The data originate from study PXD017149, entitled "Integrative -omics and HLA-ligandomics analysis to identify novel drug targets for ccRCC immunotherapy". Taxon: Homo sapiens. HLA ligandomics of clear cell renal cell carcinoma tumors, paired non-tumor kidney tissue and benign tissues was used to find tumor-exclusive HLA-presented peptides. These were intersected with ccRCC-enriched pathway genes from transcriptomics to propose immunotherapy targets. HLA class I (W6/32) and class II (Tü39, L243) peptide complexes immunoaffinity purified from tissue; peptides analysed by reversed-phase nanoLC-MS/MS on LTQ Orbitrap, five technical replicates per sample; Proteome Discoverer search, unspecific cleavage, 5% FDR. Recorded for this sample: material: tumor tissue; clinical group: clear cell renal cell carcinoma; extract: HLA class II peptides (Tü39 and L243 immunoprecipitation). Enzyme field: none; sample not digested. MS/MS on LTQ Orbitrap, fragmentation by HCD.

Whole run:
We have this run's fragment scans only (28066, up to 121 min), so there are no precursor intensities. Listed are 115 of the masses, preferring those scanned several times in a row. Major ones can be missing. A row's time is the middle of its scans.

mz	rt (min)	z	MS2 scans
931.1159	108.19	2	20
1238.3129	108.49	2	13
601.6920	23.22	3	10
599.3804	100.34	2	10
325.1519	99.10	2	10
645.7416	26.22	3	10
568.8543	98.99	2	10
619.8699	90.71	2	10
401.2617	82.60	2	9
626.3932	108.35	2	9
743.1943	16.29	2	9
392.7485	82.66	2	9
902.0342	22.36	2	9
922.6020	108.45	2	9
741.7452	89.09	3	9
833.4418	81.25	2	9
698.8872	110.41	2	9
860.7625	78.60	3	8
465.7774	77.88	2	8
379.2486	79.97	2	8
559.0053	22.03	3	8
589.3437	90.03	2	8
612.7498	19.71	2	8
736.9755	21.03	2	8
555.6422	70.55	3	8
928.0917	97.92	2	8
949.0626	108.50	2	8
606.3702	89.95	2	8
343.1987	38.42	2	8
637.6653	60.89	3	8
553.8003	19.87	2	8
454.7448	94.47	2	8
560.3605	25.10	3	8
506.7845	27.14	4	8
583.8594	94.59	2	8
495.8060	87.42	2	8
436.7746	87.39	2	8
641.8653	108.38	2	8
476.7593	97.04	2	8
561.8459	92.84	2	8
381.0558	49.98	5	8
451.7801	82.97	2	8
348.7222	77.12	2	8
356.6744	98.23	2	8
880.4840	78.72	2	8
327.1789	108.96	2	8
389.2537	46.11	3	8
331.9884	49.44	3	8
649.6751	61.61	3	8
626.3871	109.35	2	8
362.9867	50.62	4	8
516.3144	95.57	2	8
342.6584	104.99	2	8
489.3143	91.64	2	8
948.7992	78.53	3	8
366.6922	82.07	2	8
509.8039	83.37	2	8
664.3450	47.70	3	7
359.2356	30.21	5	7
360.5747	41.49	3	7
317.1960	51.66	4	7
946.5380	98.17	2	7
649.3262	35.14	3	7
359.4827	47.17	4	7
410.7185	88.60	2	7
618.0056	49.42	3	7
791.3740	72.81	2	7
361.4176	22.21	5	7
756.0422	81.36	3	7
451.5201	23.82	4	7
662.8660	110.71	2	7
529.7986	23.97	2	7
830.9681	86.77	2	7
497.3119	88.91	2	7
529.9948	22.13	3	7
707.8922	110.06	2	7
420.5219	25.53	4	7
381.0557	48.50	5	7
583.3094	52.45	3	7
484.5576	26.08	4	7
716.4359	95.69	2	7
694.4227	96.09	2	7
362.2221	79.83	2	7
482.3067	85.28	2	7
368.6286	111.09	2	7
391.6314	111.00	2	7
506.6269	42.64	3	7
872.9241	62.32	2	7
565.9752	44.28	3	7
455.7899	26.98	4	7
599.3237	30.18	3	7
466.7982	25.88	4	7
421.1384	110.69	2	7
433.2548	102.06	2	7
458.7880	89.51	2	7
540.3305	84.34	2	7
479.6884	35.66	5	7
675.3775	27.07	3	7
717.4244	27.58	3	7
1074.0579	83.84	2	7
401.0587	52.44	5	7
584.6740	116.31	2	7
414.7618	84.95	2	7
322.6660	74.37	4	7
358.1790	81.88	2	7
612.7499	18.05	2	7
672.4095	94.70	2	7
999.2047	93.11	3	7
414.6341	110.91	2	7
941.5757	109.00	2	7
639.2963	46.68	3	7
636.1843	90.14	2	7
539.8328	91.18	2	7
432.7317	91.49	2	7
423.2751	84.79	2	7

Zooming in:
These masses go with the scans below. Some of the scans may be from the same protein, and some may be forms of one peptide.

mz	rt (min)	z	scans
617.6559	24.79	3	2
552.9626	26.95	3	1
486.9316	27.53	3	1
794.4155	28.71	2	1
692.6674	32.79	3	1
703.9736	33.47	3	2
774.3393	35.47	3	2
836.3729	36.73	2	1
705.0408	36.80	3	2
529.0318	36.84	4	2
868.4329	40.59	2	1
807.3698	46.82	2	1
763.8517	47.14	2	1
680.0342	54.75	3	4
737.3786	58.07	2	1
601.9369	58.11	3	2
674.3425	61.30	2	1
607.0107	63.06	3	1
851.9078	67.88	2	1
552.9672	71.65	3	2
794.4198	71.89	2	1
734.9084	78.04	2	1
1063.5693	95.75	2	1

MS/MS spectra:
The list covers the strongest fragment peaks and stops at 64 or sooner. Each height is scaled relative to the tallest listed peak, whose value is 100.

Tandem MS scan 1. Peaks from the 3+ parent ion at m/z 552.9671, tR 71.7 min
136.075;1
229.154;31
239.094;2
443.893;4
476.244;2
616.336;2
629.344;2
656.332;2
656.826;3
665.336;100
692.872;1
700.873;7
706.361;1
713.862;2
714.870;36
Interpreted peaks:
229.154	y2
665.336	b10(2+)
714.870	b11(2+)
656.332	b10-H2O(2+)
656.826	b10-NH3(2+)
706.361	b11-NH3(2+)
Proposed sequence: (-17.03)-QSWRKERFLDVPL (about even)
From: Folate receptor beta (FOLR2, P14207), if the peptide is right

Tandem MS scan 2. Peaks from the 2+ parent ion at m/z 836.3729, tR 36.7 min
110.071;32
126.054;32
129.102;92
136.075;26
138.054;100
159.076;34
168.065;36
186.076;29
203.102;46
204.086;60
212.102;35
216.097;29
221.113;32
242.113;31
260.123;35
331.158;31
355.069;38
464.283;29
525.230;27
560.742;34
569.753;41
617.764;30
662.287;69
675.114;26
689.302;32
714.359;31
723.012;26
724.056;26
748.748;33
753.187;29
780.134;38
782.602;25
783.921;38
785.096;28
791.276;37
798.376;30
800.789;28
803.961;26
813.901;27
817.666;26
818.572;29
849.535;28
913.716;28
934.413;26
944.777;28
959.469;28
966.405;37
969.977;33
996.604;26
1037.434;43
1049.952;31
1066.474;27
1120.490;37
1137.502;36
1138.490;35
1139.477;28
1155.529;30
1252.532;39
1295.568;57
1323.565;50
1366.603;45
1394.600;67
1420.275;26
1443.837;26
Interpreted peaks:
221.113	y2
1066.474	y11
966.405	b9
1037.434	b10
1138.490	b11
569.753	b11(2+)
1252.532	b12
1323.565	b13
662.287	b13(2+)
1394.600	b14
203.102	y2-H2O
260.123	y3-H2O
331.158	y4-H2O
689.302	y8-NH3
525.230	y11-NH3(2+)
1120.490	b11-H2O
560.742	b11-H2O(2+)
617.764	b12-H2O(2+)
159.076	a2
1295.568	a13
1366.603	a14
136.075	imm(Y)
Proposed sequence: ADAGQYRCTATNAAGTT (almost certain)
From: Basement membrane-specific heparan sulfate proteoglycan core protein (HSPG2, P98160)

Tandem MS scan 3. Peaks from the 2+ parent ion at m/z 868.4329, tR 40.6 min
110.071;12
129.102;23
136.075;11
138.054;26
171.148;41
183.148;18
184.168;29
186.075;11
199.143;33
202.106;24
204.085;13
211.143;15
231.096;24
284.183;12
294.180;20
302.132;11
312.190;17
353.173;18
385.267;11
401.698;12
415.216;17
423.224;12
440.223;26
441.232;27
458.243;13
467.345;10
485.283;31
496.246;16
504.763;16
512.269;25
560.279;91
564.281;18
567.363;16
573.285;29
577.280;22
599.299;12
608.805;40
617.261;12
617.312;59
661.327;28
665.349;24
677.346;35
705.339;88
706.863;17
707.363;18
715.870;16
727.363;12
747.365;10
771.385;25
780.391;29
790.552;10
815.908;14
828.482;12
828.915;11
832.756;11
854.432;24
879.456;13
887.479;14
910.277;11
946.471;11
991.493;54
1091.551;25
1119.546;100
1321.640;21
Interpreted peaks:
617.312	y6
1321.640	y12
661.327	y12(2+)
199.143	b2
415.216	b4
512.269	b5
854.432	b8
991.493	b9
496.246	b9(2+)
1119.546	b10
560.279	b10(2+)
608.805	b11(2+)
665.349	b12(2+)
715.870	b13(2+)
780.391	b14(2+)
815.908	b15(2+)
599.299	y6-H2O
727.363	y7-H2O
706.863	b13-H2O(2+)
707.363	b13-NH3(2+)
771.385	b14-H2O(2+)
171.148	a2
1091.551	a10
183.148	int PL-CO
211.143	int PL
231.096	int TE
294.180	int PLT-H2O
302.132	int TEA
312.190	int PLT
440.223	int DPRA
441.232	int PLTE
577.280	int PRADH
705.339	int PRADHQ
110.071	imm(H)
Proposed sequence: VVTDPRADHQPLTEAS (almost certain)
From: Small ribosomal subunit protein uS2B (RPSA2, A0A8I5KQE6) (or a close relative)

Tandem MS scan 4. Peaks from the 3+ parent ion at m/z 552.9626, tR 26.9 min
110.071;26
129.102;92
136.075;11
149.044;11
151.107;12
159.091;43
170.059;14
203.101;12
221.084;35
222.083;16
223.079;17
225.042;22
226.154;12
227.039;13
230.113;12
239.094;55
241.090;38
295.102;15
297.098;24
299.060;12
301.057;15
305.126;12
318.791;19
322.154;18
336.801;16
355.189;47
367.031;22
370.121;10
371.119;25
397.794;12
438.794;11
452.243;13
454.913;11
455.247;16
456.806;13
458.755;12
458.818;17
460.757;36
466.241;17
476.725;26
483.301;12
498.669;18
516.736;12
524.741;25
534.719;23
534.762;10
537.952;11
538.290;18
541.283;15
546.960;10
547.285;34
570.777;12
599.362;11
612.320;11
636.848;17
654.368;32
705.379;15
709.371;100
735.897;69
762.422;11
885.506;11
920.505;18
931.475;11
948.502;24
Interpreted peaks:
541.283	y4
612.320	y5
709.371	y6
355.189	y6(2+)
455.247	y8(2+)
654.368	y12(2+)
735.897	y13(2+)
948.502	b8
636.848	b11(2+)
705.379	b12(2+)
230.113	y2-H2O
931.475	b8-NH3
466.241	b8-NH3(2+)
322.154	a2
920.505	a8
546.960	parent-H2O(3+)
547.285	parent-NH3(3+)
110.071	imm(H)
136.075	imm(Y)
159.091	imm(W)
Proposed sequence: WYKRGGSLPARHQT (almost certain)
From: Basement membrane-specific heparan sulfate proteoglycan core protein (HSPG2, P98160)

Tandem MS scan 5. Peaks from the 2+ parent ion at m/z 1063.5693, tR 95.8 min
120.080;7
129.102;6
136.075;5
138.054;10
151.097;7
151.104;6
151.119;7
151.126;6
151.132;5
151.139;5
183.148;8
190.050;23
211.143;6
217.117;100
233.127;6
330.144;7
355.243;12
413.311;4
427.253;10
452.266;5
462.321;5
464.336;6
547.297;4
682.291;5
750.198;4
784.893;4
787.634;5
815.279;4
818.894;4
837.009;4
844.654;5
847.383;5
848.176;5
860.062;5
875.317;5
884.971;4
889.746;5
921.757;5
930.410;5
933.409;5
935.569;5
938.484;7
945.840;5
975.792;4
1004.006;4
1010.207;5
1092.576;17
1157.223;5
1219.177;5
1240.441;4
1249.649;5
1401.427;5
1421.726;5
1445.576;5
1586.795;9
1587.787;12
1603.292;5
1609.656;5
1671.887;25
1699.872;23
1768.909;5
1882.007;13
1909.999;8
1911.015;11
Interpreted peaks:
217.117	y2
427.253	y4
355.243	b3
1092.576	b9
1586.795	b13
1699.872	b14
1909.999	b16
1421.726	b12-H2O
784.893	b13-H2O(2+)
1671.887	a14
1882.007	a16
120.080	imm(F)
136.075	imm(Y)
1587.787	b13 iso1
1911.015	b16 iso1
Proposed sequence: RVVPYFTQTPYSFLPLPT (highly likely)
From: Basement membrane-specific heparan sulfate proteoglycan core protein (HSPG2, P98160)

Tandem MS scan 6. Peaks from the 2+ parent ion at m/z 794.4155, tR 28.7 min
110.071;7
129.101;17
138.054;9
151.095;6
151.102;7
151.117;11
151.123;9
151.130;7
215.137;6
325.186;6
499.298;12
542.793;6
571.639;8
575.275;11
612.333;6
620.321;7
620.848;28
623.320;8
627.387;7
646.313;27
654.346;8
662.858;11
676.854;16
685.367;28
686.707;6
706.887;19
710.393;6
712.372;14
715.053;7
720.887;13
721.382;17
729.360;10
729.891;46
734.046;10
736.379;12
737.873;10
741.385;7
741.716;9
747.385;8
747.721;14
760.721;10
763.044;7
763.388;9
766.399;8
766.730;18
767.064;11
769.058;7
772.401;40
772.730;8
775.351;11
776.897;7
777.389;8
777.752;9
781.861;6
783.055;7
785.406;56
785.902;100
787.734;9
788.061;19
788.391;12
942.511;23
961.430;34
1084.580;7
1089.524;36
Interpreted peaks:
575.275	y5
646.313	y6
775.351	y7
961.430	y8
1089.524	y9
623.320	y10(2+)
737.873	y12(2+)
215.137	b2
499.298	b4
627.387	b5
942.511	b7
1084.580	b9
542.793	b9(2+)
620.848	b10(2+)
685.367	b11(2+)
720.887	b12(2+)
729.360	y12-NH3(2+)
325.186	b3-H2O
612.333	b10-NH3(2+)
676.854	b11-NH3(2+)
712.372	b12-NH3(2+)
785.406	parent-H2O(2+)
785.902	parent-NH3(2+)
721.382	b12(2+) iso1
Proposed sequence: ITQRKWEAAREAE (almost certain)
From: HLA class I histocompatibility antigen, B alpha chain (HLA-B, P01889)

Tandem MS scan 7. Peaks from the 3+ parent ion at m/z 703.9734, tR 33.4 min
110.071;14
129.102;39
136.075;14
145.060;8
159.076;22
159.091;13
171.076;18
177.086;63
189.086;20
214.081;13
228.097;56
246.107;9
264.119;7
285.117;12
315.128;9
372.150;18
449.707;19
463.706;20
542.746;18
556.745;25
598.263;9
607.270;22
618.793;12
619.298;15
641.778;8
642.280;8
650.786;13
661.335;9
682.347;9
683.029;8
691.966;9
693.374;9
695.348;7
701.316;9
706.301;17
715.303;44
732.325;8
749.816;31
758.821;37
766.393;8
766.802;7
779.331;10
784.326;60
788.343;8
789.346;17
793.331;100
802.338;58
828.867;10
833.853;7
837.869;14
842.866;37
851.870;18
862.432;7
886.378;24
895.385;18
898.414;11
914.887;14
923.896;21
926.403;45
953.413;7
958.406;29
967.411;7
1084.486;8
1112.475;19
Interpreted peaks:
177.086	y2
264.119	y3
145.060	b2
732.325	b8
789.346	b9
926.403	b10
463.706	b10(2+)
1112.475	b11
556.745	b11(2+)
607.270	b12(2+)
650.786	b13(2+)
715.303	b14(2+)
758.821	b15(2+)
802.338	b16(2+)
851.870	b17(2+)
895.385	b18(2+)
923.896	b19(2+)
967.411	b20(2+)
159.076	y2-H2O
246.107	y3-H2O
788.343	y17-H2O(2+)
214.081	b3-H2O
598.263	b12-H2O(2+)
641.778	b13-H2O(2+)
706.301	b14-H2O(2+)
749.816	b15-H2O(2+)
793.331	b16-H2O(2+)
842.866	b17-H2O(2+)
886.378	b18-H2O(2+)
914.887	b19-H2O(2+)
958.406	b20-H2O(2+)
898.414	a10
1084.486	a11
171.076	int TS-H2O
189.086	int TS
110.071	imm(H)
159.091	imm(W)
642.280	b13-H2O(2+) iso1
Proposed sequence: GSSERGSAGHWTSESSVSGSTG (almost certain)
From: Fibrinogen alpha chain (FGA, P02671)

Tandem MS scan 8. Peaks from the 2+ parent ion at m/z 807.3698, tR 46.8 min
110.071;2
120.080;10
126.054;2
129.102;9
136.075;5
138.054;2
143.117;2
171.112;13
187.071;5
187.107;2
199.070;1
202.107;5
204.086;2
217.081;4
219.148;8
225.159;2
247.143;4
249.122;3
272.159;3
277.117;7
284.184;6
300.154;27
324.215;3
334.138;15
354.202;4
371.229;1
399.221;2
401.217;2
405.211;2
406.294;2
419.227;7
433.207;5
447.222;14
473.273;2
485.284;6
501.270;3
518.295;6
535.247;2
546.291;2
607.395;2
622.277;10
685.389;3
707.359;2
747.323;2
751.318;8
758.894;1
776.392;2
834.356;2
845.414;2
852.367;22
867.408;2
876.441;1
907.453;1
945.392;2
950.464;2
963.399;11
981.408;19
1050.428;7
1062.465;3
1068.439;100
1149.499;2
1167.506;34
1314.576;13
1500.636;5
Interpreted peaks:
535.247	y5
622.277	y6
751.318	y7
852.367	y8
981.408	y9
1068.439	y10
1167.506	y11
1314.576	y12
1500.636	y14
171.112	b2
300.154	b3
447.222	b4
546.291	b5
217.081	y2-H2O
834.356	y8-H2O
963.399	y9-H2O
1050.428	y10-H2O
1149.499	y11-H2O
143.117	a2
272.159	a3
419.227	a4
518.295	a5
187.071	int GE
187.107	int VS
219.148	int FV-CO
247.143	int FV
249.122	int EF-CO
277.117	int EF
334.138	int GEF
433.207	int GEFV
120.080	imm(F)
Proposed sequence: LGEFVSETESRGSES (almost certain)
From: Fibrinogen alpha chain (FGA, P02671)

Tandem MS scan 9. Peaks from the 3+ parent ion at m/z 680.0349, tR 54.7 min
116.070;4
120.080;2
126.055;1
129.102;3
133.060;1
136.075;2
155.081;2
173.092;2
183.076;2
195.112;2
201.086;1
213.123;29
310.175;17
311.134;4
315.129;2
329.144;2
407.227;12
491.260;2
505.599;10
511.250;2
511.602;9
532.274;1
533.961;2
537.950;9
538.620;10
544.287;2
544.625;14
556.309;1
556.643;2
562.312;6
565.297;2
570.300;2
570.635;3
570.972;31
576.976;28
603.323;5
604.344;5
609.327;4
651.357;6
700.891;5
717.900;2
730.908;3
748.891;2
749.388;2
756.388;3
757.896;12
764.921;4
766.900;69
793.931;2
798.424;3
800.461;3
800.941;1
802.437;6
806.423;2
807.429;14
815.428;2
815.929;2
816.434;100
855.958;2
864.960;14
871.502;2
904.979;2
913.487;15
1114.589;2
Interpreted peaks:
116.070	y1
213.123	y2
310.175	y3
407.227	y4
201.086	b2
329.144	b3
556.309	b5
766.900	b12(2+)
816.434	b13(2+)
864.960	b14(2+)
913.487	b15(2+)
195.112	y2-H2O
183.076	b2-H2O
311.134	b3-H2O
757.896	b12-H2O(2+)
807.429	b13-H2O(2+)
855.958	b14-H2O(2+)
904.979	b15-NH3(2+)
173.092	a2
136.075	imm(Y)
Proposed sequence: EAQVKIWRRSYDVPPPP (almost certain)
From: Probable phosphoglycerate mutase 4 (PGAM4, Q8N0Y7) (or a close relative)

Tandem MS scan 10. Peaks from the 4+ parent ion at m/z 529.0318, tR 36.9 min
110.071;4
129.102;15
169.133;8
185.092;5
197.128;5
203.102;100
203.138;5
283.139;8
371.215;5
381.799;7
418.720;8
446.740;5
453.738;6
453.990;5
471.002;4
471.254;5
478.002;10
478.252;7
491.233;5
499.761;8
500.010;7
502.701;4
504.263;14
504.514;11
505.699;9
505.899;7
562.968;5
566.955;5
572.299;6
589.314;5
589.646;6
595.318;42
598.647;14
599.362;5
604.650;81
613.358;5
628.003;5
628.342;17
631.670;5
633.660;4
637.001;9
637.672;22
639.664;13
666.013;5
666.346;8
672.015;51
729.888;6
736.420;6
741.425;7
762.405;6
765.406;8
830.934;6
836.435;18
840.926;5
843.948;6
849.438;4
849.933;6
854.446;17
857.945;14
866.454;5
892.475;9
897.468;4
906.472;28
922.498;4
Interpreted peaks:
203.102	y2
762.405	y14(2+)
830.934	y15(2+)
866.454	y16(2+)
639.664	y18(3+)
672.015	y19(3+)
504.263	y19(4+)
197.128	b2
637.672	b18(3+)
185.092	y2-H2O
857.945	y16-NH3(2+)
169.133	a2
283.139	int PGQ
491.233	int PGQAH
110.071	imm(H)
504.514	y19(4+) iso1
Proposed sequence: VPGQAHAQVTWHKRGGSLPS (highly likely)
From: Basement membrane-specific heparan sulfate proteoglycan core protein (HSPG2, P98160)

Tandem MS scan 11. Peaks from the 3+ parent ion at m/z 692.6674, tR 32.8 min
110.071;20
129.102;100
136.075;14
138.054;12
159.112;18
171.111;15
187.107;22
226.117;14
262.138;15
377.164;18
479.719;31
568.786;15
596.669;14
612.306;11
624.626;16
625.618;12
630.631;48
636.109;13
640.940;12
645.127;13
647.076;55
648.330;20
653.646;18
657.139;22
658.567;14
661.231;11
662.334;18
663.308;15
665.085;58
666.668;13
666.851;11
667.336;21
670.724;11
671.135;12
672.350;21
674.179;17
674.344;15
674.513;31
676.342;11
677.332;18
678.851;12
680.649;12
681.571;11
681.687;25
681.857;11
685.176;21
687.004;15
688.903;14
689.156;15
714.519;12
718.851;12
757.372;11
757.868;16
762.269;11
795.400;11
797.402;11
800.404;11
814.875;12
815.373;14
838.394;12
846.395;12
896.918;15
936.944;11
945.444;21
Interpreted peaks:
262.138	y2
377.164	y3
846.395	y15(2+)
896.918	y16(2+)
945.444	y17(2+)
630.631	y17(3+)
187.107	b2
159.112	a2
110.071	imm(H)
136.075	imm(Y)
Proposed sequence: VSPTGEKVTHTGQVYDDKD (highly likely)
From: NADH dehydrogenase [ubiquinone] iron-sulfur protein 6, mitochondrial (NDUFS6, O75380)

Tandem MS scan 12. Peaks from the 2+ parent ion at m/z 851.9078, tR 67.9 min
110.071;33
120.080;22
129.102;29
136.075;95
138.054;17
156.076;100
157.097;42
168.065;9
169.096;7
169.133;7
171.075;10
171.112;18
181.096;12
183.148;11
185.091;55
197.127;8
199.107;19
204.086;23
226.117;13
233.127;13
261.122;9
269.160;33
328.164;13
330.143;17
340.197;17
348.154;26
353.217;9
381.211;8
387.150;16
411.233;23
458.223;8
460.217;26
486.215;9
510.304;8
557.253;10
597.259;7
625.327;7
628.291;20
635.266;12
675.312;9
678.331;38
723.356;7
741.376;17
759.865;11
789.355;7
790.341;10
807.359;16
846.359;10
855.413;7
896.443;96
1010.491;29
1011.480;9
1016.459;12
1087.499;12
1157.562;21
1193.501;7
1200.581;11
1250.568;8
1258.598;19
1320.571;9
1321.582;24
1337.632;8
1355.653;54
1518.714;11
Interpreted peaks:
156.076	y1
269.160	y2
340.197	y3
411.233	y4
510.304	y5
625.327	y6
896.443	y9
1010.491	y10
1157.562	y11
1258.598	y12
1355.653	y13
678.331	y13(2+)
1518.714	y14
759.865	y14(2+)
185.091	b2
348.154	b3
807.359	b7
1193.501	b11
1337.632	y13-H2O
330.143	b3-H2O
675.312	b6-H2O
789.355	b7-H2O
790.341	b7-NH3
157.097	a2
171.112	int VA
181.096	int PT-H2O
199.107	int PT
233.127	int PY-CO
261.122	int PY
387.150	int PSSD
460.217	int PTFN
486.215	int PSSDV
557.253	int PSSDVA
110.071	imm(H)
120.080	imm(F)
136.075	imm(Y)
Proposed sequence: SPYPTFNPSSDVAALH (almost certain)
From: Annexin A1 (ANXA1, P04083)

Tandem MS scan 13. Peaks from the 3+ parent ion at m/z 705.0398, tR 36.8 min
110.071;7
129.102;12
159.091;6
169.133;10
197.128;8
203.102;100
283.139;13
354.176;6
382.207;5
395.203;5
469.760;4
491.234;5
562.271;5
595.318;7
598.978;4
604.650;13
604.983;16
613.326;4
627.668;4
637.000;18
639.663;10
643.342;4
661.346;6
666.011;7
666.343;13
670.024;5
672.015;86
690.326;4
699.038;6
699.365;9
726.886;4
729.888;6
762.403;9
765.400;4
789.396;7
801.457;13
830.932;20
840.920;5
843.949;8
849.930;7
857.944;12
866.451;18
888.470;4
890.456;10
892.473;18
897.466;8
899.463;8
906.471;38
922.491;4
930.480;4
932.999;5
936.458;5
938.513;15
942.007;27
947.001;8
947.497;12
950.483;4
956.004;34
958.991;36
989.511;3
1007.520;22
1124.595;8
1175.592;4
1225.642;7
Same neutral mass as scan 10, in a different charge state and at about the same time. The peaks in common include scan 10's b2, y2, y14(2+), y15(2+), y16(2+), y18(3+) and y19(3+).
Interpreted peaks:
203.102	y2
801.457	y8
938.513	y9
469.760	y9(2+)
1124.595	y10
1225.642	y11
613.326	y11(2+)
726.886	y13(2+)
762.403	y14(2+)
830.932	y15(2+)
866.451	y16(2+)
930.480	y17(2+)
958.991	y18(2+)
639.663	y18(3+)
1007.520	y19(2+)
672.015	y19(3+)
197.128	b2
382.207	b4
789.396	b8
395.203	b8(2+)
888.470	b9
989.511	b10
1175.592	b11
899.463	b17(2+)
956.004	b18(2+)
857.944	y16-NH3(2+)
950.483	y18-NH3(2+)
890.456	b17-H2O(2+)
947.001	b18-H2O(2+)
947.497	b18-NH3(2+)
169.133	a2
699.038	parent-H2O(3+)
699.365	parent-NH3(3+)
283.139	int PGQ
354.176	int PGQA
491.234	int PGQAH
562.271	int PGQAHA
110.071	imm(H)
159.091	imm(W)
Proposed sequence: VPGQAHAQVTWHKRGGSLPS (almost certain)
From: Basement membrane-specific heparan sulfate proteoglycan core protein (HSPG2, P98160)

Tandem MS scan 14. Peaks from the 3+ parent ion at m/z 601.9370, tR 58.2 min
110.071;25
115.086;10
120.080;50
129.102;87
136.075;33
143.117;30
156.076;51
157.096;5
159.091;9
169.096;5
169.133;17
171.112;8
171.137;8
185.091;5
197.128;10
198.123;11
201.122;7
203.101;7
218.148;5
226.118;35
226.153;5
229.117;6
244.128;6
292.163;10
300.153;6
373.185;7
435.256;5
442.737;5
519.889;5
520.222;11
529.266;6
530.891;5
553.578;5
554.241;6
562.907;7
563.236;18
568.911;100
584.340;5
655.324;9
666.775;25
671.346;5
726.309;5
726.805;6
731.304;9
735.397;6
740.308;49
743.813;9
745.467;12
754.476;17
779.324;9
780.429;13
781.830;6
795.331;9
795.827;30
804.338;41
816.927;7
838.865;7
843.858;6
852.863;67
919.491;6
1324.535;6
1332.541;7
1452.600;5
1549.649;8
Interpreted peaks:
852.863	y16(2+)
568.911	y16(3+)
171.112	b2
300.153	b3
1452.600	b14
726.805	b14(2+)
1549.649	b15
843.858	b16(2+)
743.813	y14-H2O(2+)
143.117	a2
110.071	imm(H)
120.080	imm(F)
Proposed sequence: VAECQPGTGQCFCKPHV (highly likely)
From: Laminin subunit alpha-5 (LAMA5, O15230)

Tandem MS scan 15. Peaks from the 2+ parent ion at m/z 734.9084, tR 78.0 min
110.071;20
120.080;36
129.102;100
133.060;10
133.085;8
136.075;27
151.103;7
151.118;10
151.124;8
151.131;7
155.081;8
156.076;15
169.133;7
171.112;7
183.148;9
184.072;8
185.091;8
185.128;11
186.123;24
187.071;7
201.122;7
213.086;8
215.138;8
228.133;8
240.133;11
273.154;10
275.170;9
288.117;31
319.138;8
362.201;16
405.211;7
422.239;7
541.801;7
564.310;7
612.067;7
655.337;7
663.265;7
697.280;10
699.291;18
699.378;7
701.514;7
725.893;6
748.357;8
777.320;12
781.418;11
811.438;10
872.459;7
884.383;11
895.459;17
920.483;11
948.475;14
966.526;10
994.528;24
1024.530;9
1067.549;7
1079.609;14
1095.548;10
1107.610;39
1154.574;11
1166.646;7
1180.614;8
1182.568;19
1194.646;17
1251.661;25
Interpreted peaks:
275.170	y3
362.201	y4
781.418	b7
895.459	b8
994.528	b9
1107.610	b10
1194.646	b11
1251.661	b12
201.122	y2-NH3
966.526	a9
1079.609	a10
1166.646	a11
273.154	int SGK
Proposed sequence: (-17.03)-QVTRALENVLSGKA (highly likely)
From: NADH dehydrogenase [ubiquinone] 1 alpha subcomplex subunit 2 (NDUFA2, O43678)

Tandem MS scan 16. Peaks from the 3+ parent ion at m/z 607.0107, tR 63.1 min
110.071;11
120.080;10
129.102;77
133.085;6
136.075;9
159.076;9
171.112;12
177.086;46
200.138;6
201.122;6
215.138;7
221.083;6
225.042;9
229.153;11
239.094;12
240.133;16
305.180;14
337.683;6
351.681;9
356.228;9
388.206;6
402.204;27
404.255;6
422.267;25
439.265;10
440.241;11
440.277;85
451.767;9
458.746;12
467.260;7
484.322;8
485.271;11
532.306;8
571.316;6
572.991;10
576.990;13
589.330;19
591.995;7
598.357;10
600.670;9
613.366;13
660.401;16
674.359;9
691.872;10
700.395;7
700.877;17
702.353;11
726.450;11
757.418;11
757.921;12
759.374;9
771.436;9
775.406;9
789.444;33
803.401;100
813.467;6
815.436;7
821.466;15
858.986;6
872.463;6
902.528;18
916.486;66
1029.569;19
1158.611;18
Interpreted peaks:
177.086	y2
305.180	y3
700.395	b6
803.401	b7
916.486	b8
1158.611	b10
757.921	b13(2+)
159.076	y2-H2O
201.122	y4-NH3(2+)
757.418	y7-H2O
571.316	b10-NH3(2+)
813.467	b14-NH3(2+)
200.138	a2
775.406	a7
356.228	int LKN
484.322	int LKNK
136.075	imm(Y)
Proposed sequence: LNPVIYCLKNKDIKSA (less likely)
From: Olfactory receptor 14K1 (OR14K1, Q8NGZ2), if the peptide is right

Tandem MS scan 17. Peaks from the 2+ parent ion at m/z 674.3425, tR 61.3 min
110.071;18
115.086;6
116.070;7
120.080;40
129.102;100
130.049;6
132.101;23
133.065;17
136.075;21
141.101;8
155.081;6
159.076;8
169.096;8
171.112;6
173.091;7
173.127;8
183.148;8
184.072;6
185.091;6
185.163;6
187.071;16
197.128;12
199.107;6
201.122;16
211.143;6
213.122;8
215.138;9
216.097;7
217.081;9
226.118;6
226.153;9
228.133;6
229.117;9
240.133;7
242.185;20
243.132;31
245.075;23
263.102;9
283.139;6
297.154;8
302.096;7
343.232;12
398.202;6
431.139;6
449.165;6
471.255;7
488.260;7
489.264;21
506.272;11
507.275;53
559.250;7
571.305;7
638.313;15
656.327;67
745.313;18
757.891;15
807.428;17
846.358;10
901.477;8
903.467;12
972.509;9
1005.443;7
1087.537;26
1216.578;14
Interpreted peaks:
132.101	y1
1005.443	y9
242.185	b2
343.232	b3
901.477	b8
972.509	b9
1087.537	b10
1216.578	b11
243.132	y2-H2O
297.154	int PAQ
302.096	int DAD
398.202	int TPAQ
431.139	int DADE
449.165	int FDAD
559.250	int PAQFD
120.080	imm(F)
Proposed sequence: LKTPAQFDADEL (almost certain)
From: Annexin A1 (ANXA1, P04083)

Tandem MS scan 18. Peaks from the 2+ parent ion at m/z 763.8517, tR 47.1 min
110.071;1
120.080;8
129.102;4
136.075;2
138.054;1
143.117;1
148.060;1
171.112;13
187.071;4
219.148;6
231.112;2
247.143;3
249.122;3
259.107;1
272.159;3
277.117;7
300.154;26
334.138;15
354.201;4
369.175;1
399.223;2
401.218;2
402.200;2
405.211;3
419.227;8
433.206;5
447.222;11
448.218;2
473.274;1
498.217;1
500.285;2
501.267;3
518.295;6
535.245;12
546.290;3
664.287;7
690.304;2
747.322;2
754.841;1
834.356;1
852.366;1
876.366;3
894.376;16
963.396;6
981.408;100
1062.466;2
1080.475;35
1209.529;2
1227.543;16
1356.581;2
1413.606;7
Against scan 8, the neutral mass is about 87.04 Da lighter. The peaks in common include that scan's b2, b3, b4 and b5. Shifted by that mass: that scan's y5 to 448.218 (y4 here), y6 to 535.245 (y5 here), y7 to 664.287 (y6 here), y9 to 894.376 (y8 here), y10 to 981.408 (y9 here).
Interpreted peaks:
148.060	y1
448.218	y4
535.245	y5
664.287	y6
894.376	y8
981.408	y9
1080.475	y10
1227.543	y11
1356.581	y12
1413.606	y13
171.112	b2
300.154	b3
447.222	b4
546.290	b5
747.322	y7-H2O
876.366	y8-H2O
963.396	y9-H2O
1062.466	y10-H2O
1209.529	y11-H2O
143.117	a2
272.159	a3
419.227	a4
518.295	a5
754.841	parent-H2O(2+)
187.071	int GE
219.148	int FV-CO
247.143	int FV
249.122	int EF-CO
259.107	int EF-H2O
277.117	int EF
334.138	int GEF
433.206	int GEFV
120.080	imm(F)
Proposed sequence: LGEFVSETESRGSE (almost certain)
From: Fibrinogen alpha chain (FGA, P02671)

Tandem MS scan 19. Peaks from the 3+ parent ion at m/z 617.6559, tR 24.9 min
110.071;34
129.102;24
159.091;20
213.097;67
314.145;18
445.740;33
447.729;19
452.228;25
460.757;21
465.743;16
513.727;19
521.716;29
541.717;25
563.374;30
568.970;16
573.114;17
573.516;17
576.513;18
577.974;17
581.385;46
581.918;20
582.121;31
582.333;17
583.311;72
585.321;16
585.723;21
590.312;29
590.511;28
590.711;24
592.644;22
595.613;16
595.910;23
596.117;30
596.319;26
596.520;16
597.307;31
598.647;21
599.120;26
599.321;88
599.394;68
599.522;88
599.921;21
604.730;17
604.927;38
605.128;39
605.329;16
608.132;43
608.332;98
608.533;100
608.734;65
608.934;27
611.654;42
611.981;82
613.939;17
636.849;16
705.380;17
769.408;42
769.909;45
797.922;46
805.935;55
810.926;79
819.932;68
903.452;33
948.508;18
Against scan 4, this peptide measures about 194.08 Da heavier. The peaks in common include that scan's b8, b11(2+) and b12(2+). Moved by the same mass, divided by the ion's charge: scan 4's y6 to 903.452 (y8 here), y6(2+) to 452.228 (y8(2+) here).
Interpreted peaks:
213.097	y2
314.145	y3
903.452	y8
452.228	y8(2+)
948.508	b8
636.849	b11(2+)
705.380	b12(2+)
769.408	b13(2+)
819.932	b14(2+)
810.926	b14-H2O(2+)
611.654	parent-H2O(3+)
611.981	parent-NH3(3+)
590.312	int PARHQ
110.071	imm(H)
159.091	imm(W)
769.909	b13(2+) iso1
Proposed sequence: WYKRGGSLPARHQTHG (highly likely)
From: Basement membrane-specific heparan sulfate proteoglycan core protein (HSPG2, P98160)

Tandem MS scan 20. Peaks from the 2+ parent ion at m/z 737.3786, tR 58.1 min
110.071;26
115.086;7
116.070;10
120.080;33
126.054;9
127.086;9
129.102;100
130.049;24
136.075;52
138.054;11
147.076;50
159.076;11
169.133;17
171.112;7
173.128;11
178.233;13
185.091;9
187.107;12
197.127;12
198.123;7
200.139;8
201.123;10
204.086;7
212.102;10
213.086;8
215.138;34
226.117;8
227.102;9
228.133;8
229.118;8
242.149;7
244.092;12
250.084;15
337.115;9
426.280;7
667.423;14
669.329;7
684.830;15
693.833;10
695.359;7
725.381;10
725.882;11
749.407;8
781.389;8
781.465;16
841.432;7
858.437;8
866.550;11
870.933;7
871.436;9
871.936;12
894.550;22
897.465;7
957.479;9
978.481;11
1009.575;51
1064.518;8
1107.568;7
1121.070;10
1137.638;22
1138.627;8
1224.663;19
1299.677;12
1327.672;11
Interpreted peaks:
147.076	y1
250.084	y2
337.115	y3
426.280	b4
667.423	b6
781.465	b7
894.550	b8
1009.575	b9
1137.638	b10
1224.663	b11
1327.672	b12
130.049	y1-NH3
129.102	a2
866.550	a8
1299.677	a12
Proposed sequence: GVLRIQNLDQSCQ (almost certain)
From: Basement membrane-specific heparan sulfate proteoglycan core protein (HSPG2, P98160)

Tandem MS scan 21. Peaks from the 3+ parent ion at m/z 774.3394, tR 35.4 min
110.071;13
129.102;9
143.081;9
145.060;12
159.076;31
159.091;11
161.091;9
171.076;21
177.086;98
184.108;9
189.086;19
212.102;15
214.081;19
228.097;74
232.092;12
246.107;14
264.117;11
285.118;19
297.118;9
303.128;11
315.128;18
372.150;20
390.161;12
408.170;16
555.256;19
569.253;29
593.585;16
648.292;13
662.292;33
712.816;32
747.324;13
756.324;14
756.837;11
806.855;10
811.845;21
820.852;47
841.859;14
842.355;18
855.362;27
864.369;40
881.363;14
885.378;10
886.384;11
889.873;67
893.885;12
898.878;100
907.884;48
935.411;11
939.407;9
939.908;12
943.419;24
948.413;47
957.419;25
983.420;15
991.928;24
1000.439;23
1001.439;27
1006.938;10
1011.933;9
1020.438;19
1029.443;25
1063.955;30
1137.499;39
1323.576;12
Against scan 7, this peptide measures about 211.10 Da heavier. Shared peaks include scan 7's y2 and y3. Moved by the same mass, divided by the ion's charge: scan 7's b8 to 943.419 (b10 here), b9 to 1000.439 (b11 here), b10 to 1137.499 (b12 here), b10(2+) to 569.253 (b12(2+) here), b11 to 1323.576 (b13 here).
Interpreted peaks:
177.086	y2
264.117	y3
408.170	y5
939.908	y19(2+)
983.420	y20(2+)
212.102	b2
943.419	b10
1000.439	b11
1137.499	b12
569.253	b12(2+)
1323.576	b13
662.292	b13(2+)
712.816	b14(2+)
756.324	b15(2+)
820.852	b16(2+)
864.369	b17(2+)
907.884	b18(2+)
957.419	b19(2+)
1029.443	b21(2+)
159.076	y2-H2O
246.107	y3-H2O
303.128	y4-H2O
390.161	y5-H2O
855.362	b9-NH3
747.324	b15-H2O(2+)
811.845	b16-H2O(2+)
898.878	b18-H2O(2+)
948.413	b19-H2O(2+)
991.928	b20-H2O(2+)
1020.438	b21-H2O(2+)
1063.955	b22-H2O(2+)
184.108	a2
145.060	int GS
161.091	int TS-CO
171.076	int TS-H2O
189.086	int TS
214.081	int GSS-H2O
232.092	int GSS
110.071	imm(H)
159.091	imm(W)
1001.439	b11 iso1
Proposed sequence: NPGSSERGSAGHWTSESSVSGSTG (almost certain)
From: Fibrinogen alpha chain (FGA, P02671)

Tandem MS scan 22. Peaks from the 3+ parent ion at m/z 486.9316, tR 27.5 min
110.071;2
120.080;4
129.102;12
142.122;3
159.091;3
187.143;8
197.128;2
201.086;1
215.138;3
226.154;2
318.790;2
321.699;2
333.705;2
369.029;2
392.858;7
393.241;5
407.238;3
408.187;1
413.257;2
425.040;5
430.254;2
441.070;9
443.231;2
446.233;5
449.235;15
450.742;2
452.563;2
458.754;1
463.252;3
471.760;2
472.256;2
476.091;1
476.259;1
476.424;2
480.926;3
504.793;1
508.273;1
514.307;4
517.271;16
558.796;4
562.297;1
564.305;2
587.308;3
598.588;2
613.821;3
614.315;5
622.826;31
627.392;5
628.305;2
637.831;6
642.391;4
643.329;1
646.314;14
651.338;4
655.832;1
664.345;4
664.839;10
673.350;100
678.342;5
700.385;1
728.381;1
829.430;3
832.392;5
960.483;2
Compared with scan 6, this peptide measures about 129.04 Da lighter. Recurring here: scan 6's b2 and b5. Shifted by that mass: scan 6's y5 to 446.233 (y4 here), y6 to 517.271 (y5 here), y7 to 646.314 (y6 here), y8 to 832.392 (y7 here), y9 to 960.483 (y8 here).
Interpreted peaks:
446.233	y4
517.271	y5
646.314	y6
832.392	y7
960.483	y8
558.796	y9(2+)
622.826	y10(2+)
673.350	y11(2+)
449.235	y11(3+)
215.138	b2
627.392	b5
407.238	b6(2+)
471.760	b7(2+)
201.086	y2-H2O
628.305	y6-H2O
408.187	y7-NH3(2+)
613.821	y10-H2O(2+)
614.315	y10-NH3(2+)
664.345	y11-H2O(2+)
664.839	y11-NH3(2+)
197.128	b2-H2O
187.143	a2
480.926	parent-H2O(3+)
413.257	int QRK
514.307	int TQRK
159.091	imm(W)
Proposed sequence: ITQRKWEAAREA (almost certain)
From: HLA class I histocompatibility antigen, B alpha chain (HLA-B, P01889)

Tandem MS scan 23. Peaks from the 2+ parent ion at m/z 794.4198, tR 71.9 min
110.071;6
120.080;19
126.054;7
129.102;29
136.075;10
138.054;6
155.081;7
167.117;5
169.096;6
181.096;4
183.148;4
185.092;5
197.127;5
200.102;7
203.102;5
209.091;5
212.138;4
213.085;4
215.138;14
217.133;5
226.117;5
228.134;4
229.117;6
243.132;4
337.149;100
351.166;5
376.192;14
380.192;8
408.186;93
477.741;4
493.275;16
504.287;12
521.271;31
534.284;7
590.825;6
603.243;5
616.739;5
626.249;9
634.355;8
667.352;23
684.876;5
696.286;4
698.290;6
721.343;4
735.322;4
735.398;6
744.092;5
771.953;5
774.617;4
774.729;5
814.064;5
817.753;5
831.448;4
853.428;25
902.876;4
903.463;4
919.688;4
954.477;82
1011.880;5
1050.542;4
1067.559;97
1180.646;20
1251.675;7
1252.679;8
Interpreted peaks:
376.192	y4
504.287	y5
667.352	y6
853.428	y7
954.477	y8
477.741	y8(2+)
1067.559	y9
534.284	y9(2+)
1180.646	y10
590.825	y10(2+)
1251.675	y11
209.091	b2
337.149	b3
408.186	b4
521.271	b5
634.355	b6
735.398	b7
684.876	b11(2+)
1050.542	y9-NH3
903.463	b8-H2O
181.096	a2
380.192	a4
493.275	a5
197.127	int IT-H2O
200.102	int QA
215.138	int IT
226.117	int PQ
136.075	imm(Y)
1252.679	y11 iso1
Proposed sequence: (-17.03)-QPQAIITWYKRGGS (almost certain)
From: Basement membrane-specific heparan sulfate proteoglycan core protein (HSPG2, P98160)

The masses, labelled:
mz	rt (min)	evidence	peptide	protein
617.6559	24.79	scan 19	WYKRGGSLPARHQTHG	HSPG2
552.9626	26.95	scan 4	WYKRGGSLPARHQT	HSPG2
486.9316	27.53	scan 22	ITQRKWEAAREA	HLA-B
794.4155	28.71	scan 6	ITQRKWEAAREAE	HLA-B
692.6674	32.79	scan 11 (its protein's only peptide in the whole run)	VSPTGEKVTHTGQVYDDKD	NDUFS6 (rests on one peptide)
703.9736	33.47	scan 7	GSSERGSAGHWTSESSVSGSTG	FGA
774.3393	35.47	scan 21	NPGSSERGSAGHWTSESSVSGSTG	FGA
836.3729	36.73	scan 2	ADAGQYRCTATNAAGTT	HSPG2
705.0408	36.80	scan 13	VPGQAHAQVTWHKRGGSLPS	HSPG2
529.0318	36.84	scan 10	VPGQAHAQVTWHKRGGSLPS	HSPG2
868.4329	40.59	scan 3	VVTDPRADHQPLTEAS	RPSA2 (or a close relative)
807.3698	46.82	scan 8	LGEFVSETESRGSES	FGA
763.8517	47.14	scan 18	LGEFVSETESRGSE	FGA
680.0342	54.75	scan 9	EAQVKIWRRSYDVPPPP	PGAM4 (or a close relative)
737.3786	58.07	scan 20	GVLRIQNLDQSCQ	HSPG2
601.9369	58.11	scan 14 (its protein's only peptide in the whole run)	VAECQPGTGQCFCKPHV	LAMA5 (rests on one peptide)
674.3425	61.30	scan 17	LKTPAQFDADEL	ANXA1
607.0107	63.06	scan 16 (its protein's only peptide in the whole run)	LNPVIYCLKNKDIKSA (only a guess)	OR14K1, if the peptide is right (rests on one peptide)
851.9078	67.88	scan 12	SPYPTFNPSSDVAALH	ANXA1
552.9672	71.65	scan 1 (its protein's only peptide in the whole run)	(-17.03)-QSWRKERFLDVPL (uncertain)	FOLR2, if the peptide is right (rests on one peptide)
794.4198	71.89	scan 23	(-17.03)-QPQAIITWYKRGGS	HSPG2
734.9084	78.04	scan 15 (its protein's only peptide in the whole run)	(-17.03)-QVTRALENVLSGKA	NDUFA2 (rests on one peptide)
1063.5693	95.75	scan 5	RVVPYFTQTPYSFLPLPT	HSPG2

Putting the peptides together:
- Scans 2, 4, 5, 10, 13, 19, 20 and 23: 7 peptides of Basement membrane-specific heparan sulfate proteoglycan core protein (HSPG2, P98160). These scans cover residues 2656-2669, 2750-2769, 2958-2973, 3449-3461, 3548-3564 and 3661-3678 of its 4391 residues.
- Scans 6 and 22: 2 peptides of HLA class I histocompatibility antigen, B alpha chain (HLA-B, P01889). These scans cover residues 166-178 of its 362 residues.
- Scans 7, 8, 18 and 21: 4 peptides of Fibrinogen alpha chain (FGA, P02671). These scans cover residues 361-384 and 537-551 of its 866 residues.
- Scans 12 and 17: 2 peptides of Annexin A1 (ANXA1, P04083). These scans cover residues 37-52 and 112-123 of its 346 residues.